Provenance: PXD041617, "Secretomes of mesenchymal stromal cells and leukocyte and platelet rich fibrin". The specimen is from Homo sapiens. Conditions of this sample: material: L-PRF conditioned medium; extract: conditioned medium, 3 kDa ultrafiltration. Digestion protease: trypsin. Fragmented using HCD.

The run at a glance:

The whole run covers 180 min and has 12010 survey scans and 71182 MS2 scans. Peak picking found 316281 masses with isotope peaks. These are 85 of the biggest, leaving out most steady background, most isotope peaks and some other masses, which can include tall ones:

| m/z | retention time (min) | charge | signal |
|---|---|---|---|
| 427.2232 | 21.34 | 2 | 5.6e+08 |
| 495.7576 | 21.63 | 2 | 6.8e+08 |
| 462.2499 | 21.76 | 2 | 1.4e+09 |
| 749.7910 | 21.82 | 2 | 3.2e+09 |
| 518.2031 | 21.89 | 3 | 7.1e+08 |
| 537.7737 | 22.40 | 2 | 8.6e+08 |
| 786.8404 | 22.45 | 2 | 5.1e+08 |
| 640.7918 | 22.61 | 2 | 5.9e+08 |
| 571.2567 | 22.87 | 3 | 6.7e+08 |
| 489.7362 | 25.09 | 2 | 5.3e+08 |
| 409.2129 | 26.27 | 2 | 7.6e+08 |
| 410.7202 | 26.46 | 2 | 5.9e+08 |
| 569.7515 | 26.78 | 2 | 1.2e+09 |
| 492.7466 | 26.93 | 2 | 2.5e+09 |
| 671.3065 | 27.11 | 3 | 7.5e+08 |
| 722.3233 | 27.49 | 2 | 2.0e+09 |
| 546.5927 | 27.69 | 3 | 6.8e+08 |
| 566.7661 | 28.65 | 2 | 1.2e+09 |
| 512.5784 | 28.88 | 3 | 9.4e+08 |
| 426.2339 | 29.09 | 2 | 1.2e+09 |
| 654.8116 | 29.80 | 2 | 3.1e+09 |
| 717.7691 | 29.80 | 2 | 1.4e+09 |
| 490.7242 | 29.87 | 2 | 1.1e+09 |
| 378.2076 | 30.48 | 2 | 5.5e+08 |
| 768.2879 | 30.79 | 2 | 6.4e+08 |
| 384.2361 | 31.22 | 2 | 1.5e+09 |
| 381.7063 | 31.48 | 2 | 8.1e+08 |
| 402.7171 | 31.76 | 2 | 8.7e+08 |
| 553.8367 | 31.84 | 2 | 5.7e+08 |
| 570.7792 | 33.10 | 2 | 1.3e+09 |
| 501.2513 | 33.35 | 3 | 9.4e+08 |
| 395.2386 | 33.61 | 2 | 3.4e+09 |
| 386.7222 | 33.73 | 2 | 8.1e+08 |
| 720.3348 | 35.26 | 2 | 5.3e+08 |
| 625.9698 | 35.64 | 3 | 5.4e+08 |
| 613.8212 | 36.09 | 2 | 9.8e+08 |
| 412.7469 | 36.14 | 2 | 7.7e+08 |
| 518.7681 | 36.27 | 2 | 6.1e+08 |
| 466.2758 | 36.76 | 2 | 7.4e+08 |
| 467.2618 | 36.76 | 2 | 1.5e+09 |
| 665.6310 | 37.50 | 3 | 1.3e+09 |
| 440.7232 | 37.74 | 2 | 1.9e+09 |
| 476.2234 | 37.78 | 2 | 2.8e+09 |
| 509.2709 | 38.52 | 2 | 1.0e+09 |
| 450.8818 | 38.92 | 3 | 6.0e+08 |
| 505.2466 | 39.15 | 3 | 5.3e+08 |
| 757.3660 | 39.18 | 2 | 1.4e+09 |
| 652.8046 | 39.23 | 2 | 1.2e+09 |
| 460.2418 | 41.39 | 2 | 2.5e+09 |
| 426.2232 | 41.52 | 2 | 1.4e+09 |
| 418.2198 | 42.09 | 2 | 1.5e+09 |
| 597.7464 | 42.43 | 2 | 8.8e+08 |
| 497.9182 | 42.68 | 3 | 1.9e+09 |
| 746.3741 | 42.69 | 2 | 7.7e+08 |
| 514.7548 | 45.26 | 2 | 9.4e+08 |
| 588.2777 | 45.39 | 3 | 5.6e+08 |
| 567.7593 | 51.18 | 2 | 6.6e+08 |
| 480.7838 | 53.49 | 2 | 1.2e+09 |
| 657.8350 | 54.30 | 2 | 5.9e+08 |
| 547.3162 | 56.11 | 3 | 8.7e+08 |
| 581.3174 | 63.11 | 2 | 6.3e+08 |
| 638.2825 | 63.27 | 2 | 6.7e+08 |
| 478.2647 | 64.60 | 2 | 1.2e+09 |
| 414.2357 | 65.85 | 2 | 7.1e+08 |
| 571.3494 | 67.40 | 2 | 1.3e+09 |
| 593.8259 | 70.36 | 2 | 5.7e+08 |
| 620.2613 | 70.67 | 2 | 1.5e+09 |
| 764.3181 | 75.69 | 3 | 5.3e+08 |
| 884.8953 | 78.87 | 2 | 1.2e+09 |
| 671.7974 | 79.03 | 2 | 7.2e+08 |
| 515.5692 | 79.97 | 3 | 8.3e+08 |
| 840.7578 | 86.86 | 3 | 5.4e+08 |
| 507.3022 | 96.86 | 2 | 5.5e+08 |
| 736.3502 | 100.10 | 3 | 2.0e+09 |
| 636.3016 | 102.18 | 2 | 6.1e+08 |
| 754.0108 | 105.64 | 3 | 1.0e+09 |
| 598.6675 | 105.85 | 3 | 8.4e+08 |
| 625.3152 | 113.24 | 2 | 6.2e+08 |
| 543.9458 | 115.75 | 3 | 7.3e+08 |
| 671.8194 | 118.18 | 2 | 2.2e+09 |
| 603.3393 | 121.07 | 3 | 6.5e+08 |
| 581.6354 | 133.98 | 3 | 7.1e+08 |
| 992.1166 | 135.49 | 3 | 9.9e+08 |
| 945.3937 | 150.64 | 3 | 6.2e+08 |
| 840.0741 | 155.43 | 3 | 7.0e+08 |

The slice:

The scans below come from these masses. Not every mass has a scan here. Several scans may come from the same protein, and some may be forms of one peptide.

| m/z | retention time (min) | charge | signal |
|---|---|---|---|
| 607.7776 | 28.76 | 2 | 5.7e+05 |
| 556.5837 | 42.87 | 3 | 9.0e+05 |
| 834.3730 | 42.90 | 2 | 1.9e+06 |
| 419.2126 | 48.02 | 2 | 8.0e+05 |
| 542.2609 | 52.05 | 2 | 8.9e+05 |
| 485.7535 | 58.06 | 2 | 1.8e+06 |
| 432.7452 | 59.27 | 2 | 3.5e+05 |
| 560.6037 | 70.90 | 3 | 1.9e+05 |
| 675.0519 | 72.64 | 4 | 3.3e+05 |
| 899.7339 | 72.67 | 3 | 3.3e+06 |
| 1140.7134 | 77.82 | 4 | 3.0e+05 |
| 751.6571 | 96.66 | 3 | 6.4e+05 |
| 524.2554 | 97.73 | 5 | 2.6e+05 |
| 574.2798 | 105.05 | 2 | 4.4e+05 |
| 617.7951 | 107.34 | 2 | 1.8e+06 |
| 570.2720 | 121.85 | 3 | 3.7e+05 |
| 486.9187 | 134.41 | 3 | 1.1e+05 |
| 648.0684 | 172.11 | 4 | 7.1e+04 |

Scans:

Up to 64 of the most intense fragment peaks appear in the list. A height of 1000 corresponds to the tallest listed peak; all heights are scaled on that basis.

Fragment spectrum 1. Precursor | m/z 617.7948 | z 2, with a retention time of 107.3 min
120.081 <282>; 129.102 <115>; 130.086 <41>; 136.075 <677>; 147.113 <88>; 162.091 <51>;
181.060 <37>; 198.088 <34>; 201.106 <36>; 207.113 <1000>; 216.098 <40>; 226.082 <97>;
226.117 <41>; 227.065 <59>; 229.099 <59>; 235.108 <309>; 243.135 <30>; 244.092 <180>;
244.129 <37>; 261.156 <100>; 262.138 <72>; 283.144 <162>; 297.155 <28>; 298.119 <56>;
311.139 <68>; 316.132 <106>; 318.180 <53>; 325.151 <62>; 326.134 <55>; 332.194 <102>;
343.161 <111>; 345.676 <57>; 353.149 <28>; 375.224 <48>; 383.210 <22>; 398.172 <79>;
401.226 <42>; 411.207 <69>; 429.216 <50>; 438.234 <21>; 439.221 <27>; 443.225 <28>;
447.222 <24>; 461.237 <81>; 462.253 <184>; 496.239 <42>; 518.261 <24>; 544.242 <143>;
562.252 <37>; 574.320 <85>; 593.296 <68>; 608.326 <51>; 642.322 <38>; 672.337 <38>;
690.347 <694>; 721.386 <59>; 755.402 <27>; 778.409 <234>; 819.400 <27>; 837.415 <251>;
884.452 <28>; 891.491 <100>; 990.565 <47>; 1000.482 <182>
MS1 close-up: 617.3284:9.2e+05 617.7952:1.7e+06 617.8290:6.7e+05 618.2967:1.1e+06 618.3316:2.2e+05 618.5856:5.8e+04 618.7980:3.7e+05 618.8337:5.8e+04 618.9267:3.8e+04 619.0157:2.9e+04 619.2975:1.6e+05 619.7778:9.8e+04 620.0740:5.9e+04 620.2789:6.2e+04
Match: SFYFPMSIDK (prob. 99%)
Marked peaks:
147.11,y1
262.14,y2
375.22,y3
462.25,y4
593.30,y5
297.16,y5 2+
690.35,y6
345.68,y6 2+
837.42,y7
1000.48,y8
235.11,b2
398.17,b3
129.10,y1-H2O
130.09,y1-NH3
244.13,y2-H2O
672.34,y6-H2O
819.40,y7-H2O
207.11,a2
201.11,int. PM-CO
229.10,int. PM
283.14,int. FY-CO
298.12,int. PMS-H2O
311.14,int. FY
316.13,int. PMS
429.22,int. PMSI
544.24,int. PMSID
120.08,F immonium
136.08,Y immonium

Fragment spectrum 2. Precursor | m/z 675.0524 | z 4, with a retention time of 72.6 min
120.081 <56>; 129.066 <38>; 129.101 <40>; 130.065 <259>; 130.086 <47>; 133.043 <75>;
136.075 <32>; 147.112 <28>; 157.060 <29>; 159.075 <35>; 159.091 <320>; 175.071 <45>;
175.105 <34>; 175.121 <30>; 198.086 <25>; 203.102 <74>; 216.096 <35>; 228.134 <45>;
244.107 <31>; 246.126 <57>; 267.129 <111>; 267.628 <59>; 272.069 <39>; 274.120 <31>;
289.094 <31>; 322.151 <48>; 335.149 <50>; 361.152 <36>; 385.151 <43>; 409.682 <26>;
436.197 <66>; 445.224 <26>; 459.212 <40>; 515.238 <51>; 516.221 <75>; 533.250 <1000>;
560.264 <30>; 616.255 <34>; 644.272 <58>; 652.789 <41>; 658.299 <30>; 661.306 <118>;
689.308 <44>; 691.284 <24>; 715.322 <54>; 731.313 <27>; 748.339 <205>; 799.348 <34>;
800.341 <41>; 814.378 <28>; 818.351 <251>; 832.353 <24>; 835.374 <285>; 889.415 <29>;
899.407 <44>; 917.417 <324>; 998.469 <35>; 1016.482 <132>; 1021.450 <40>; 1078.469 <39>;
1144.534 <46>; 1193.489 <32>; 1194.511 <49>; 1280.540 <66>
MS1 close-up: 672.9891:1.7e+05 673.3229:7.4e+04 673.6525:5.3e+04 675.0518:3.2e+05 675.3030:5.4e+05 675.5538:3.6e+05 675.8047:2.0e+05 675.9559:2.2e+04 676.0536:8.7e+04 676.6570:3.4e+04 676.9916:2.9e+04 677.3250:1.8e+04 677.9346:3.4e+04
Match: TTGGKDEEVVQC(cam)LSDGWSSQPTC(cam)R (prob. 99%)
Marked peaks:
175.12,y1
335.15,y2
436.20,y3
533.25,y4
267.13,y4 2+
661.31,y5
748.34,y6
835.37,y7
1021.45,y8
1078.47,y9
1193.49,y10
1280.54,y11
832.35,y22 3+
203.10,b2
560.26,b6
689.31,b7
818.35,b8
409.68,b8 2+
917.42,b9
459.21,b9 2+
1016.48,b10
1144.53,b11
652.79,b12 2+
515.24,y4-H2O
516.22,y4-NH3
644.27,y5-NH3
322.15,y5-H2O 2+
731.31,y6-NH3
800.34,b8-H2O
899.41,b9-H2O
998.47,b10-H2O
175.11,a2
157.06,int. SS-H2O
159.08,int. TG
175.07,int. SS
198.09,int. SQ-H2O
216.10,int. SQ
228.13,int. VQ
244.11,int. GW
246.13,int. C(cam)L-CO
274.12,int. C(cam)L
289.09,int. QC(cam)
361.15,int. C(cam)LS
133.04,C(cam) immonium
159.09,W immonium

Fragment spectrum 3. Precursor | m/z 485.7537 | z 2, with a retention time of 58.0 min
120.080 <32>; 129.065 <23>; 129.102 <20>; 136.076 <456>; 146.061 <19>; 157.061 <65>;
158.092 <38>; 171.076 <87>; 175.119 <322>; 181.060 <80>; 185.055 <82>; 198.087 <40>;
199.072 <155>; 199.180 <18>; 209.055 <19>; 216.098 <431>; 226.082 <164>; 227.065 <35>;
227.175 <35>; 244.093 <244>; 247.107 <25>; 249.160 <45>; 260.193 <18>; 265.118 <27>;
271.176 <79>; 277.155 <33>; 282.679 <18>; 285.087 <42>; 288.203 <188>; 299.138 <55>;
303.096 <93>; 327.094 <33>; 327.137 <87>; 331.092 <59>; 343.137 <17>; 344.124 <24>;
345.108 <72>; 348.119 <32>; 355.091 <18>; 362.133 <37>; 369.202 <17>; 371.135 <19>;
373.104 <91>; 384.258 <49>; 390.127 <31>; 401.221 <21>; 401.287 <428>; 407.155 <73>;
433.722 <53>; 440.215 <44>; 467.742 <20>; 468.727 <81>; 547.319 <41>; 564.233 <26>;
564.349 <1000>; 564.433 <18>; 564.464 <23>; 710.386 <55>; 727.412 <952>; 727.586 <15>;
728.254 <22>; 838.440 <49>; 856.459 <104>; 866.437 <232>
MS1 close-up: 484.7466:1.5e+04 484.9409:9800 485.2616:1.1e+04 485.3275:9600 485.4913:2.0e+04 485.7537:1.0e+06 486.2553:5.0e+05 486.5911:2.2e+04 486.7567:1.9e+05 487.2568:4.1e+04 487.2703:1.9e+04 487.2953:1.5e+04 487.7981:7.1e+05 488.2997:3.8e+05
Match: NEYYLLR (prob. 99%)
Marked peaks:
175.12,y1
288.20,y2
401.29,y3
564.35,y4
282.68,y4 2+
727.41,y5
856.46,y6
244.09,b2
407.16,b3
158.09,y1-NH3
271.18,y2-NH3
384.26,y3-NH3
547.32,y4-NH3
710.39,y5-NH3
838.44,y6-H2O
226.08,b2-H2O
227.07,b2-NH3
390.13,b3-NH3
216.10,a2
199.18,int. LL-CO
227.18,int. LL
249.16,int. YL-CO
277.16,int. YL
440.22,int. YYL
136.08,Y immonium

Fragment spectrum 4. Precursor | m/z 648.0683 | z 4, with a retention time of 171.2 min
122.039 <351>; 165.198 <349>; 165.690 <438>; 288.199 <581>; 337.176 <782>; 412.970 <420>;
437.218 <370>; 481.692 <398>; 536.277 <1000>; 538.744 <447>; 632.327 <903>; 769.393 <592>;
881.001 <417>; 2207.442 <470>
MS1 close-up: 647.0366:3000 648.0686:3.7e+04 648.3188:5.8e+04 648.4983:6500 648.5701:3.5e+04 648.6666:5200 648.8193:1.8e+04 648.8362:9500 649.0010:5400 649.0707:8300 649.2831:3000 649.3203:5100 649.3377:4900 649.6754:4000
Match: HGEIVHIEC(cam)ELNFEIHGSAEIR (prob. 90%)
Marked peaks:
288.20,y2
632.33,y6
769.39,y7
437.22,b4
536.28,b5
337.18,b6 2+

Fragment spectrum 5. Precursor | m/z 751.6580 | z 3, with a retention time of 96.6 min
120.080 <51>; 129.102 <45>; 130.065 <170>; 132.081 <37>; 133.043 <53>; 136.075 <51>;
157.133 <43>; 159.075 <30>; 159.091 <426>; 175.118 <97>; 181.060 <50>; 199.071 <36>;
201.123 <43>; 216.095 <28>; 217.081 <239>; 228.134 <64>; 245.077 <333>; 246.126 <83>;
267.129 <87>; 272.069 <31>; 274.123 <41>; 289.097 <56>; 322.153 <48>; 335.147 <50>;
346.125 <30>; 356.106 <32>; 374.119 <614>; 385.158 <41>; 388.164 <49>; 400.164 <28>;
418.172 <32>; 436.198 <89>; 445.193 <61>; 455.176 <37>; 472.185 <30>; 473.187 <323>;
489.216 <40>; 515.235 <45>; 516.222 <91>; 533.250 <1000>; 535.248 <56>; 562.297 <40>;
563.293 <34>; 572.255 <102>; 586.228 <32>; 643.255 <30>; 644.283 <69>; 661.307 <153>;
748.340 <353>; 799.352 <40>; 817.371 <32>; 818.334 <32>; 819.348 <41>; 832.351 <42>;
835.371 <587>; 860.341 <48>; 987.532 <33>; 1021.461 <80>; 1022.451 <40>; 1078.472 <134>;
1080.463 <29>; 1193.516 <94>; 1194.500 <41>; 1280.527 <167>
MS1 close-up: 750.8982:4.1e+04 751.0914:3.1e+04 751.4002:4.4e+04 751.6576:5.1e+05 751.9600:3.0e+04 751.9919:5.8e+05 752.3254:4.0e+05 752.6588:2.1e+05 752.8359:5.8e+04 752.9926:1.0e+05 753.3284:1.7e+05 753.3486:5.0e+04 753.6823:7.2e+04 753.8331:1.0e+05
Relative to scan 2, this peptide measures about 444.23 Da lighter. Shared peaks include that scan's y3, y4, y4 2+, y5, y6, y7, y9 and y11. Moved by the same mass: scan 2's b7 to 245.08 (b2 here), b8 to 374.12 (b3 here), b9 to 473.19 (b4 here), b10 to 572.26 (b5 here).
Match: DEEVVQC(cam)LSDGWSSQPTC(cam)R (prob. 99%)
Marked peaks:
175.12,y1
335.15,y2
436.20,y3
533.25,y4
267.13,y4 2+
661.31,y5
748.34,y6
835.37,y7
1078.47,y9
1280.53,y11
245.08,b2
374.12,b3
473.19,b4
572.26,b5
860.34,b7
515.24,y4-H2O
516.22,y4-NH3
644.28,y5-NH3
322.15,y5-H2O 2+
832.35,y14-H2O 2+
356.11,b3-H2O
455.18,b4-H2O
217.08,a2
346.13,a3
445.19,a4
201.12,int. LS
228.13,int. VQ
246.13,int. C(cam)L-CO
274.12,int. C(cam)L
289.10,int. QC(cam)
388.16,int. VQC(cam)
418.17,int. GWSS
133.04,C(cam) immonium
159.09,W immonium

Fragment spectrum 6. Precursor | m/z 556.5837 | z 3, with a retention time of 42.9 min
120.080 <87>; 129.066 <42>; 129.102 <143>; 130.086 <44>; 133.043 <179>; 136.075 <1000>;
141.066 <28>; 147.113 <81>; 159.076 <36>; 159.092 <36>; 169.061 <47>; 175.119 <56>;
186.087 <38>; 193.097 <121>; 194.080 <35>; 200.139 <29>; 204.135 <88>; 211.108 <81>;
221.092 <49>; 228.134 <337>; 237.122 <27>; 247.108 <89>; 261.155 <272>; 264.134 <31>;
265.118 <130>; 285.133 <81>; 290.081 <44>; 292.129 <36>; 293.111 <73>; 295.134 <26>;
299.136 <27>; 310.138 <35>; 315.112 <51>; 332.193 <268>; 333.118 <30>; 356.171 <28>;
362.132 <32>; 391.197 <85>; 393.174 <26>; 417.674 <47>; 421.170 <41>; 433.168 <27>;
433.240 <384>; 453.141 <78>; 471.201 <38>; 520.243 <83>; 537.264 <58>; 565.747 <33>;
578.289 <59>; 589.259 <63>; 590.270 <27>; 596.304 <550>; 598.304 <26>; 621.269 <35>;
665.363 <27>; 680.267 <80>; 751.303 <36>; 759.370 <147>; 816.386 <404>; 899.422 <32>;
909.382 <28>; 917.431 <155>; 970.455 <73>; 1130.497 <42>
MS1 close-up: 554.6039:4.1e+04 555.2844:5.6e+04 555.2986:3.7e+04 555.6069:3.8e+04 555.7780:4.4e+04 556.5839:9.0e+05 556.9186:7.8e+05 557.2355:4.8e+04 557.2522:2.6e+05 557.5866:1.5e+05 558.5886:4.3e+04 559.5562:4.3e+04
Match: VQYEC(cam)ATGYYTAGGK (prob. 99%)
Marked peaks:
147.11,y1
204.14,y2
261.16,y3
332.19,y4
433.24,y5
596.30,y6
759.37,y7
816.39,y8
917.43,y9
228.13,b2
391.20,b3
520.24,b4
680.27,b5
751.30,b6
909.38,b8
129.10,y1-H2O
130.09,y1-NH3
578.29,y6-H2O
899.42,y9-H2O
970.46,y10-H2O
1130.50,y11-H2O
565.75,y11-H2O 2+
211.11,b2-NH3
200.14,a2
129.07,int. AG
141.07,int. TG-H2O
159.08,int. TG
186.09,int. AGG
193.10,int. GY-CO
221.09,int. GY
237.12,int. YT-CO
247.11,int. YT-H2O
264.13,int. QY-CO
265.12,int. YT
290.08,int. EC(cam)
292.13,int. QY
293.11,int. YE
393.17,int. ATGY
421.17,int. QYE
453.14,int. YEC(cam)
133.04,C(cam) immonium
136.08,Y immonium

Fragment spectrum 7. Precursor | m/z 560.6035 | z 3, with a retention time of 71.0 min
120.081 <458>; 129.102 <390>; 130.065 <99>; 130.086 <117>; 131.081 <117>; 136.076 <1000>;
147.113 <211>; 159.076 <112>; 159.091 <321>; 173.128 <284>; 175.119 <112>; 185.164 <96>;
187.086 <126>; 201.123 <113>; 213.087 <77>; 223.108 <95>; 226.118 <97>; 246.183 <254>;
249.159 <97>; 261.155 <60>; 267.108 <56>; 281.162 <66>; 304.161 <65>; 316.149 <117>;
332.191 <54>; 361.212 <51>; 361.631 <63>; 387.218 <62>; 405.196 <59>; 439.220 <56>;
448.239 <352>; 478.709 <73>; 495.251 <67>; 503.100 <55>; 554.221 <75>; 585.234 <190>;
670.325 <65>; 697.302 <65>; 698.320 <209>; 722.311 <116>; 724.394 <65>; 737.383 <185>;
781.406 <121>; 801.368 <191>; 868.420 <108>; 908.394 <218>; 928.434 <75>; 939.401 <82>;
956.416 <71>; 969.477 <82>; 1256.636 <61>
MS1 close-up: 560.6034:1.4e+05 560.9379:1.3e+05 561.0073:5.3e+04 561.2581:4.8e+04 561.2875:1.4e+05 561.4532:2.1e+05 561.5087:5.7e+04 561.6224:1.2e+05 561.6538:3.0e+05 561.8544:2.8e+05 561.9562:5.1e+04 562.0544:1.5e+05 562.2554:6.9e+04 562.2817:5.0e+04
Match: C(pyrocam)TKPDLSNGYISDVK (prob. 70%)
Marked peaks:
147.11,y1
246.18,y2
361.21,y3
448.24,y4
281.16,y5 2+
724.39,y6
781.41,y7
585.23,b5
698.32,b6
956.42,b9
478.71,b9 2+
129.10,y1-H2O
130.09,y1-NH3
439.22,y8-H2O 2+
939.40,b9-NH3
670.33,a6
316.15,int. DLS
136.08,Y immonium

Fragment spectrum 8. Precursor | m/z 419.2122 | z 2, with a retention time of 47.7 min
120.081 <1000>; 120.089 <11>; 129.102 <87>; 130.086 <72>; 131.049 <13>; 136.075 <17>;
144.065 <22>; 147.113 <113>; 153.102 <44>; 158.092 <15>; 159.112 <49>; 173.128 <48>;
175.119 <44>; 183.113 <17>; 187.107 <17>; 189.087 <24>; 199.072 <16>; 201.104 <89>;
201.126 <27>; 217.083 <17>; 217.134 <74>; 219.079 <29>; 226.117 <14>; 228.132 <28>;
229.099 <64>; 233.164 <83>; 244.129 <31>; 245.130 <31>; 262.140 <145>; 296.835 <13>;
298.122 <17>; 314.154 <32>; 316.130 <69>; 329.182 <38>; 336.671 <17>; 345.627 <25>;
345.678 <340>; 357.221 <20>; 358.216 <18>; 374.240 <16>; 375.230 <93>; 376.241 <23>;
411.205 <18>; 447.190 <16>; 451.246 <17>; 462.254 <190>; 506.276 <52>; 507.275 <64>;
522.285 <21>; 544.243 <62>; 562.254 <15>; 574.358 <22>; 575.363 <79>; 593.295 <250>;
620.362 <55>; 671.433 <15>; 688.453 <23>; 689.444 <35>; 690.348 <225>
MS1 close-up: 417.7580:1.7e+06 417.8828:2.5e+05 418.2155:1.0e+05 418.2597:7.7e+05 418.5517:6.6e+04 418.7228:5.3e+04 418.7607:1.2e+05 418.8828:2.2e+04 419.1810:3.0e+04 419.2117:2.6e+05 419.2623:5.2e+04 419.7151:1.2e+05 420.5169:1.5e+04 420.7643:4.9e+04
Against scan 1, this peptide measures about 397.17 Da lighter. Shared peaks include scan 1's y1, y2, y4, y5, y6 and y6 2+.
Match: FPMSIDK (prob. 99%)
Marked peaks:
147.11,y1
262.14,y2
462.25,y4
593.30,y5
690.35,y6
345.68,y6 2+
245.13,b2
129.10,y1-H2O
130.09,y1-NH3
244.13,y2-H2O
336.67,y6-H2O 2+
217.13,a2
201.10,int. PM-CO
219.08,int. MS
229.10,int. PM
298.12,int. PMS-H2O
316.13,int. PMS
447.19,int. MSID
544.24,int. PMSID
120.08,F immonium

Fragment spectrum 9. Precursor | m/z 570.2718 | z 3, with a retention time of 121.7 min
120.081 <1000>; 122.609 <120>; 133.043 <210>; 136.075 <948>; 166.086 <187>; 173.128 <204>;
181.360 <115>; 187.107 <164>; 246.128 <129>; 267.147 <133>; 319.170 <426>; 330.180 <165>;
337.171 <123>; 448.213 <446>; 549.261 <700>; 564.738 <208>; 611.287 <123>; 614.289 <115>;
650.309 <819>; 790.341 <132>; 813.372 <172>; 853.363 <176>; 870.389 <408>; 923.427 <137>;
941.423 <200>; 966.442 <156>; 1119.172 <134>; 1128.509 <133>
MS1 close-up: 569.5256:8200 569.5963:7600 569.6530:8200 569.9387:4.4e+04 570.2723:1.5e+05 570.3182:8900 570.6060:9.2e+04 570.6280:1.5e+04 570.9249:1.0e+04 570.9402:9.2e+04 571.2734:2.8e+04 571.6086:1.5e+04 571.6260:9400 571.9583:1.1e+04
Match: LSFFC(cam)LAGYTTESGR (prob. 99%)
Marked peaks:
319.17,y3
448.21,y4
549.26,y5
650.31,y6
813.37,y7
870.39,y8
941.42,y9
853.36,y8-NH3
923.43,y9-H2O
330.18,b3-H2O
173.13,a2
120.08,F immonium
133.04,C(cam) immonium
136.08,Y immonium

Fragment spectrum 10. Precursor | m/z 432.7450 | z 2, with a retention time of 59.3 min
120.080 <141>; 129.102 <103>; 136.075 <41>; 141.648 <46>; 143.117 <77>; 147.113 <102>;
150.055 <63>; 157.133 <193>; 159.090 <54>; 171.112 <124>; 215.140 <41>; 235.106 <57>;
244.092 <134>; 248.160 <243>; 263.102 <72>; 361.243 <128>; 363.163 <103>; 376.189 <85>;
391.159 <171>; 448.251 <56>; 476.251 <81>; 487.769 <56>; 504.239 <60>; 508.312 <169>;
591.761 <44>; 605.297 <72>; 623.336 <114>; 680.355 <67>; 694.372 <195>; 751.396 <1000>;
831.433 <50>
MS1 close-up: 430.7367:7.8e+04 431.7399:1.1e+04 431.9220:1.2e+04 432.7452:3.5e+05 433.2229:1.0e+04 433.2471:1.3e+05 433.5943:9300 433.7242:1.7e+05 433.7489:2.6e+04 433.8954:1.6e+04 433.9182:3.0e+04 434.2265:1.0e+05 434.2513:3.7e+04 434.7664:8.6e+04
Match: IGADFLTK (prob. 99%)
Marked peaks:
147.11,y1
248.16,y2
361.24,y3
508.31,y4
623.34,y5
694.37,y6
751.40,y7
171.11,b2
504.24,b5
129.10,y1-H2O
143.12,a2
476.25,a5
235.11,int. DF-CO
244.09,int. GAD
263.10,int. DF
391.16,int. GADF
120.08,F immonium

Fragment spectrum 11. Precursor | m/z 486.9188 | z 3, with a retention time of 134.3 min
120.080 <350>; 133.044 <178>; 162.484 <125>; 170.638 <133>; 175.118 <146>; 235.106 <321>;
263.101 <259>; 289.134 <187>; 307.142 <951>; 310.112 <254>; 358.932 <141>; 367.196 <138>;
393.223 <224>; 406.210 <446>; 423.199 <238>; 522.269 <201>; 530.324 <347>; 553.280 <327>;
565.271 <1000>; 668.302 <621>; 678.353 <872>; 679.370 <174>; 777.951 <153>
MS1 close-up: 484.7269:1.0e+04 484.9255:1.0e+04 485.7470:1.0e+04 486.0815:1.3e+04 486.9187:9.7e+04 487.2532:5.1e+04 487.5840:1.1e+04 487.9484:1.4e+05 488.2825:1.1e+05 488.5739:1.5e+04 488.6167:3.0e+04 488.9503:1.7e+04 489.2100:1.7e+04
Match: (carb)-VLHGDLIDFVC(cam)K (prob. 90%)
Marked peaks:
307.14,y2
406.21,y3
553.28,y4
668.30,y5
393.22,b3
565.27,b5
678.35,b6
289.13,y2-H2O
235.11,int. DF-CO
263.10,int. DF
310.11,int. HGD
423.20,int. LHGD
120.08,F immonium
133.04,C(cam) immonium

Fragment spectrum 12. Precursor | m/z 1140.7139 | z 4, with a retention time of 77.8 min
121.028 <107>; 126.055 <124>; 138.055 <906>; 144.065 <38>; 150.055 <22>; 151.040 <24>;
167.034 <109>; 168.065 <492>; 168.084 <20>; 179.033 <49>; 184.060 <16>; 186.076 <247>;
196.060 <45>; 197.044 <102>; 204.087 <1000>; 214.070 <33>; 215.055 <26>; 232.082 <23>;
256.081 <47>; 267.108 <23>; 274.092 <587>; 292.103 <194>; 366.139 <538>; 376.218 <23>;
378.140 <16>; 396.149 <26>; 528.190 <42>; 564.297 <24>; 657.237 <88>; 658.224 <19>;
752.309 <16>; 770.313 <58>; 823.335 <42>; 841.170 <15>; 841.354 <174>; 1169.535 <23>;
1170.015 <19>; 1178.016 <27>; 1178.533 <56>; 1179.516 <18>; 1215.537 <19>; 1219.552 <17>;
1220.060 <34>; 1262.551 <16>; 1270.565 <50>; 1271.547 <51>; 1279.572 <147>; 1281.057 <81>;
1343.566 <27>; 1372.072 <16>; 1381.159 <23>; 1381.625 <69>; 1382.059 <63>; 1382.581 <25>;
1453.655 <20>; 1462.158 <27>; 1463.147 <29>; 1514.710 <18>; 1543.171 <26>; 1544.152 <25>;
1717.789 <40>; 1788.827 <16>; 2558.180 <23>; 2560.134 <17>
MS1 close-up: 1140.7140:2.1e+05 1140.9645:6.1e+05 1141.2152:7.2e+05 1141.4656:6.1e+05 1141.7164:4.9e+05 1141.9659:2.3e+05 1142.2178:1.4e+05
Match: EHETC(cam)LAPELYNGN(HexNAc4Hex5NeuAc2)YSTTQK (prob. 90%)
Marked peaks:
376.22,y3
564.30,y5
1514.71,y13
267.11,b2
396.15,b3
770.31,b6
841.35,b7
378.14,b3-H2O
823.34,b7-H2O
138.06,oxonium HexNAc fragment
144.07,oxonium HexNAc fragment
168.07,oxonium HexNAc-2H2O
186.08,oxonium HexNAc-H2O
204.09,oxonium HexNAc
274.09,oxonium NeuAc-H2O
292.10,oxonium NeuAc
366.14,oxonium HexHexNAc
528.19,oxonium Hex2HexNAc
657.24,oxonium HexHexNAcNeuAc
1279.57,Y1 2+
1543.17,Y4 2+

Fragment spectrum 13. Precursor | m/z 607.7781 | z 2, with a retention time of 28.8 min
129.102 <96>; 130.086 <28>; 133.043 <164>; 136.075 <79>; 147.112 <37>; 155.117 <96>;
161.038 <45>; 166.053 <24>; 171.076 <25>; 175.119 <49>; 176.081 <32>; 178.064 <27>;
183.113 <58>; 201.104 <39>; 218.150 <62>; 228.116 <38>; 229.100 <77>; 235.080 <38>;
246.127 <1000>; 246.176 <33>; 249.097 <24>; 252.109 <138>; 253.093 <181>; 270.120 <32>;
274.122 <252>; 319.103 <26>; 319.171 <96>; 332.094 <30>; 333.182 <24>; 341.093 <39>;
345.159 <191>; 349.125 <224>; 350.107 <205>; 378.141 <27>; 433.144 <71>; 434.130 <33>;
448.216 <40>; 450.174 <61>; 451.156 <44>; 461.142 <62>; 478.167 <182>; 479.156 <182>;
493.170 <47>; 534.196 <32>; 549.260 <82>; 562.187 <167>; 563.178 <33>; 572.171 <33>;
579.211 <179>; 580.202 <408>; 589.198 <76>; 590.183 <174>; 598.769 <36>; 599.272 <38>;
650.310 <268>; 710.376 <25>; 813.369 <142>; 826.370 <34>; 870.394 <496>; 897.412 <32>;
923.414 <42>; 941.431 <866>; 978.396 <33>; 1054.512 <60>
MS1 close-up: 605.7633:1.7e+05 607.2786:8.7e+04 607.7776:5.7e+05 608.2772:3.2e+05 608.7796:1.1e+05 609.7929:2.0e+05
Against scan 9, the neutral mass is about 494.25 Da lighter. Recurring here: that scan's y3, y4, y5, y6, y7, y8 and y9.
Match: C(cam)LAGYTTESGR (prob. 99%)
Marked peaks:
175.12,y1
319.17,y3
448.22,y4
549.26,y5
650.31,y6
813.37,y7
870.39,y8
941.43,y9
1054.51,y10
274.12,b2
345.16,b3
923.41,y9-H2O
133.04,a1
246.13,a2
598.77,prec-H2O 2+
136.08,Y immonium
599.27,prec-H2O 2+ isotope

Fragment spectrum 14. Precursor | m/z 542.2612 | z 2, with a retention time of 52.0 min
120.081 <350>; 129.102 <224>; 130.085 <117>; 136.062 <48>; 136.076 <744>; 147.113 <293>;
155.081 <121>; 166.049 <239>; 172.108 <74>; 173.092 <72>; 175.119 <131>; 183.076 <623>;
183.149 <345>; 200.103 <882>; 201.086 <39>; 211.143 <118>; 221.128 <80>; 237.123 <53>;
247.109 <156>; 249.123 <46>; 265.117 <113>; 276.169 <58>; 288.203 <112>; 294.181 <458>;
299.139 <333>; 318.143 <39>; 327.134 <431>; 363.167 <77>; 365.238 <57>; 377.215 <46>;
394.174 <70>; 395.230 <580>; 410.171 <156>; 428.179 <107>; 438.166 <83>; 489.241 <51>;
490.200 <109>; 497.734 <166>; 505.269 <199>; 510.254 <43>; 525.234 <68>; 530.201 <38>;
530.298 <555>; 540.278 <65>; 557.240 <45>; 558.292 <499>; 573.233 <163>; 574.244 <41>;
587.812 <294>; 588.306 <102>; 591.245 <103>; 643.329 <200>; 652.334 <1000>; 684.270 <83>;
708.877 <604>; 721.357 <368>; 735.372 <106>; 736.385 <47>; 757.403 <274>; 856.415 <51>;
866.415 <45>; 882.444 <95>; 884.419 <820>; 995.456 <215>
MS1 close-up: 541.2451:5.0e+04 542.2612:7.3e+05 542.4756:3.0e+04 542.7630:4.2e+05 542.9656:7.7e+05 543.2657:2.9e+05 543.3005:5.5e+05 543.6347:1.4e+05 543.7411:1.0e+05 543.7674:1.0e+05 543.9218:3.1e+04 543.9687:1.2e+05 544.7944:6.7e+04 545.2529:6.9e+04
Match: AQYYYTFK (prob. 99%)
Marked peaks:
147.11,y1
294.18,y2
395.23,y3
558.29,y4
721.36,y5
884.42,y6
200.10,b2
363.17,b3
129.10,y1-H2O
130.09,y1-NH3
276.17,y2-H2O
377.22,y3-H2O
540.28,y4-H2O
866.42,y6-H2O
995.46,y7-NH3
497.73,y7-H2O 2+
183.08,b2-NH3
172.11,a2
221.13,int. TF-CO
237.12,int. YT-CO
247.11,int. YT-H2O
249.12,int. TF
265.12,int. YT
299.14,int. YY-CO
327.13,int. YY
410.17,int. YYT-H2O
428.18,int. YYT
490.20,int. YYY
591.25,int. YYYT
120.08,F immonium
136.08,Y immonium

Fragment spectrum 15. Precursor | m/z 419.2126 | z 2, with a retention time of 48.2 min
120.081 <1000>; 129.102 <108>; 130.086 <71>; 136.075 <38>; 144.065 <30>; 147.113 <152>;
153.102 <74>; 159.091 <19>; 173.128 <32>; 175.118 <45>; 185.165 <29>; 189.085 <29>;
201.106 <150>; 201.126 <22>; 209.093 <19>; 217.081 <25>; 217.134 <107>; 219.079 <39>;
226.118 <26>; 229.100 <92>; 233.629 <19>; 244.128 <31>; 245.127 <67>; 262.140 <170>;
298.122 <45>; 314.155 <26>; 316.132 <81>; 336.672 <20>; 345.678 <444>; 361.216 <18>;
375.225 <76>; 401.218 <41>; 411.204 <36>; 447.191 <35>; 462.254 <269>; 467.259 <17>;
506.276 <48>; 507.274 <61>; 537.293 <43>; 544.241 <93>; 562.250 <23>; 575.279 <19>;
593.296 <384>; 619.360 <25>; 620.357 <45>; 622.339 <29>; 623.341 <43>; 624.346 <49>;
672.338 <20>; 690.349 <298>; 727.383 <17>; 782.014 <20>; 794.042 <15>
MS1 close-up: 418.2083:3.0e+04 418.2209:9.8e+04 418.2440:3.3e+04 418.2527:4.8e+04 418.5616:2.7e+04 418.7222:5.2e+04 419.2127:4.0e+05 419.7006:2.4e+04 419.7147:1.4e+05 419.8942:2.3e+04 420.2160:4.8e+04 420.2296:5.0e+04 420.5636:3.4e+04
Same precursor as scan 8. Shared peaks include scan 8's b2, y1, y2, y4, y5, y6 and y6 2+.
Match: FPMSIDK (prob. 99%)
Marked peaks:
147.11,y1
262.14,y2
375.23,y3
462.25,y4
593.30,y5
690.35,y6
345.68,y6 2+
245.13,b2
129.10,y1-H2O
130.09,y1-NH3
244.13,y2-H2O
672.34,y6-H2O
336.67,y6-H2O 2+
217.13,a2
201.11,int. PM-CO
219.08,int. MS
229.10,int. PM
298.12,int. PMS-H2O
316.13,int. PMS
447.19,int. MSID
544.24,int. PMSID
120.08,F immonium

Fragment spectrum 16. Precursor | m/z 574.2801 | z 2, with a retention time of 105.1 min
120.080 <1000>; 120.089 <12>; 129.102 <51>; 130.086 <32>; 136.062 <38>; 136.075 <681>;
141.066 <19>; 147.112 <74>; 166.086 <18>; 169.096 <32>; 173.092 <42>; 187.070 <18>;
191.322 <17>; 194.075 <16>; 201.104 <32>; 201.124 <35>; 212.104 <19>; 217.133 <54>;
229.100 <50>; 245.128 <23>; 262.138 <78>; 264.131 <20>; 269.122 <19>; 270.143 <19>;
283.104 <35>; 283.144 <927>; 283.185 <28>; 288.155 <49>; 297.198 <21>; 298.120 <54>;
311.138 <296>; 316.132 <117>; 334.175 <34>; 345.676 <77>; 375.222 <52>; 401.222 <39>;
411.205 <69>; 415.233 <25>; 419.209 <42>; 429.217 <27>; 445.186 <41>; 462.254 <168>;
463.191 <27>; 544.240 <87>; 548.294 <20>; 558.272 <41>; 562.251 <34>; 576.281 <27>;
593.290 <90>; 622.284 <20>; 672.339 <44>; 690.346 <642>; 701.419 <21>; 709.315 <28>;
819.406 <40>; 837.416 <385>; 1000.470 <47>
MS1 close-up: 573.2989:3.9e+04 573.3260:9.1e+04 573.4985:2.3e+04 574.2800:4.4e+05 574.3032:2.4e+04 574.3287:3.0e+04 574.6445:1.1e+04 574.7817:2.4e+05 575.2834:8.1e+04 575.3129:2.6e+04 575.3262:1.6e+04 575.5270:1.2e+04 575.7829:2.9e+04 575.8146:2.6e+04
Against scan 1, the neutral mass is about 87.03 Da lighter. The peaks in common include scan 1's y2, y3, y4, y5, y6, y6 2+, y7 and y8. Shifted by that mass: scan 1's b3 to 311.14 (b2 here).
Match: FYFPMSIDK (prob. 99%)
Marked peaks:
147.11,y1
262.14,y2
375.22,y3
462.25,y4
593.29,y5
690.35,y6
345.68,y6 2+
837.42,y7
419.21,y7 2+
1000.47,y8
311.14,b2
129.10,y1-H2O
130.09,y1-NH3
672.34,y6-H2O
819.41,y7-H2O
283.14,a2
201.10,int. PM-CO
201.12,int. SI
217.13,int. FP-CO
229.10,int. PM
245.13,int. FP
298.12,int. PMS-H2O
316.13,int. PMS
429.22,int. PMSI
544.24,int. PMSID
120.08,F immonium
136.08,Y immonium

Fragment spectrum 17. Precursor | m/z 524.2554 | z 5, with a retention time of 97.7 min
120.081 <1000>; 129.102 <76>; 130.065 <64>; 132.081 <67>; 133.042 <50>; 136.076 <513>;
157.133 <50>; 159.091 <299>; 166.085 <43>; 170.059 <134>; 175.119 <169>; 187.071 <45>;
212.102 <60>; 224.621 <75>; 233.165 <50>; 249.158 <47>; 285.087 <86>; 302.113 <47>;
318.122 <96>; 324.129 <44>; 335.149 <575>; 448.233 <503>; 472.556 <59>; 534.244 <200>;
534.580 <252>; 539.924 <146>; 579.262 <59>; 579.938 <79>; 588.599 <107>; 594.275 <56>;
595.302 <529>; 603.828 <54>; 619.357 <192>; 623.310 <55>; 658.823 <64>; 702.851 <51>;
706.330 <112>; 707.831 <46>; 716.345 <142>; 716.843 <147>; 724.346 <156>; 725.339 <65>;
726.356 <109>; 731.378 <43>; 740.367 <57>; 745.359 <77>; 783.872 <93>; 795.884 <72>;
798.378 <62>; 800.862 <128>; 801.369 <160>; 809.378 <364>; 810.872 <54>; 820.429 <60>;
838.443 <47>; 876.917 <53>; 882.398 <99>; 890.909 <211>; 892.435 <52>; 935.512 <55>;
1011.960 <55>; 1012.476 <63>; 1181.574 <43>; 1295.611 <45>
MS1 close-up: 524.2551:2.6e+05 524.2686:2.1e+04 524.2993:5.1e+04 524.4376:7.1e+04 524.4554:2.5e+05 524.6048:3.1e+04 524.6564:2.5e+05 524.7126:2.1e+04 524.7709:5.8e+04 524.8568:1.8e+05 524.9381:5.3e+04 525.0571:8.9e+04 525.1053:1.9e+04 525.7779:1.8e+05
Match: WDFDNRPHILHGEYIEFIC(cam)R (prob. 99%)
Marked peaks:
175.12,y1
335.15,y2
448.23,y3
224.62,y3 2+
595.30,y4
724.35,y5
892.44,y14 2+
302.11,b2
716.35,b11 2+
809.38,b13 2+
539.92,b13 3+
890.91,b14 2+
594.28,b14 3+
1011.96,b16 2+
318.12,y2-NH3
706.33,y5-H2O
707.83,b11-NH3 2+
800.86,b13-NH3 2+
882.40,b14-NH3 2+
187.07,int. GE
324.13,int. HGE
120.08,F immonium
133.04,C(cam) immonium
136.08,Y immonium
159.09,W immonium
716.84,b11 2+ isotope
801.37,b13-NH3 2+ isotope

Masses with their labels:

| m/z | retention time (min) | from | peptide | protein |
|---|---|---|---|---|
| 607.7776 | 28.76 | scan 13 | C(cam)LAGYTTESGR | F13B |
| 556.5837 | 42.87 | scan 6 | VQYEC(cam)ATGYYTAGGK | F13B |
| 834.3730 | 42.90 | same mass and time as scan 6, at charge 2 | VQYEC(cam)ATGYYTAGGK | F13B |
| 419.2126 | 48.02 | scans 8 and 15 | FPMSIDK | F13B |
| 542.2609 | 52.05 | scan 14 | AQYYYTFK | F13B |
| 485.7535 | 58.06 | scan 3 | NEYYLLR | F13B |
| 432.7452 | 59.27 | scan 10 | IGADFLTK | RAB7A |
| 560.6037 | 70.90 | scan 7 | C(pyrocam)TKPDLSNGYISDVK (uncertain) | F13B, if the peptide is right |
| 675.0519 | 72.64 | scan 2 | TTGGKDEEVVQC(cam)LSDGWSSQPTC(cam)R | F13B |
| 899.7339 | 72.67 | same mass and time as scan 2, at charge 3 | TTGGKDEEVVQC(cam)LSDGWSSQPTC(cam)R | F13B |
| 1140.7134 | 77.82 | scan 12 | EHETC(cam)LAPELYNGN(HexNAc4Hex5NeuAc2)YSTTQK | F13B |
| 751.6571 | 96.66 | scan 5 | DEEVVQC(cam)LSDGWSSQPTC(cam)R | F13B |
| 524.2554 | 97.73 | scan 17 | WDFDNRPHILHGEYIEFIC(cam)R | F13B |
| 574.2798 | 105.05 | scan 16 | FYFPMSIDK | F13B |
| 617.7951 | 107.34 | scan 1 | SFYFPMSIDK | F13B |
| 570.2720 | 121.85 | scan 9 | LSFFC(cam)LAGYTTESGR | F13B |
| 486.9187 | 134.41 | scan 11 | (carb)-VLHGDLIDFVC(cam)K | F13B |
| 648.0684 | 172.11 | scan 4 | HGEIVHIEC(cam)ELNFEIHGSAEIR | F13B |

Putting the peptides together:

- Scans 1, 2, 3, 4, 5, 6, 8, 9, 11, 12, 13, 14, 15, 16 and 17: 14 peptides of Coagulation factor XIII B chain (F13B, P05160). These scans cover residues 36-53, 55-69, 124-147, 149-168, 176-190, 294-315, 426-432, 476-487 and 598-617 of its 661 residues. Scan 7 may belong here too.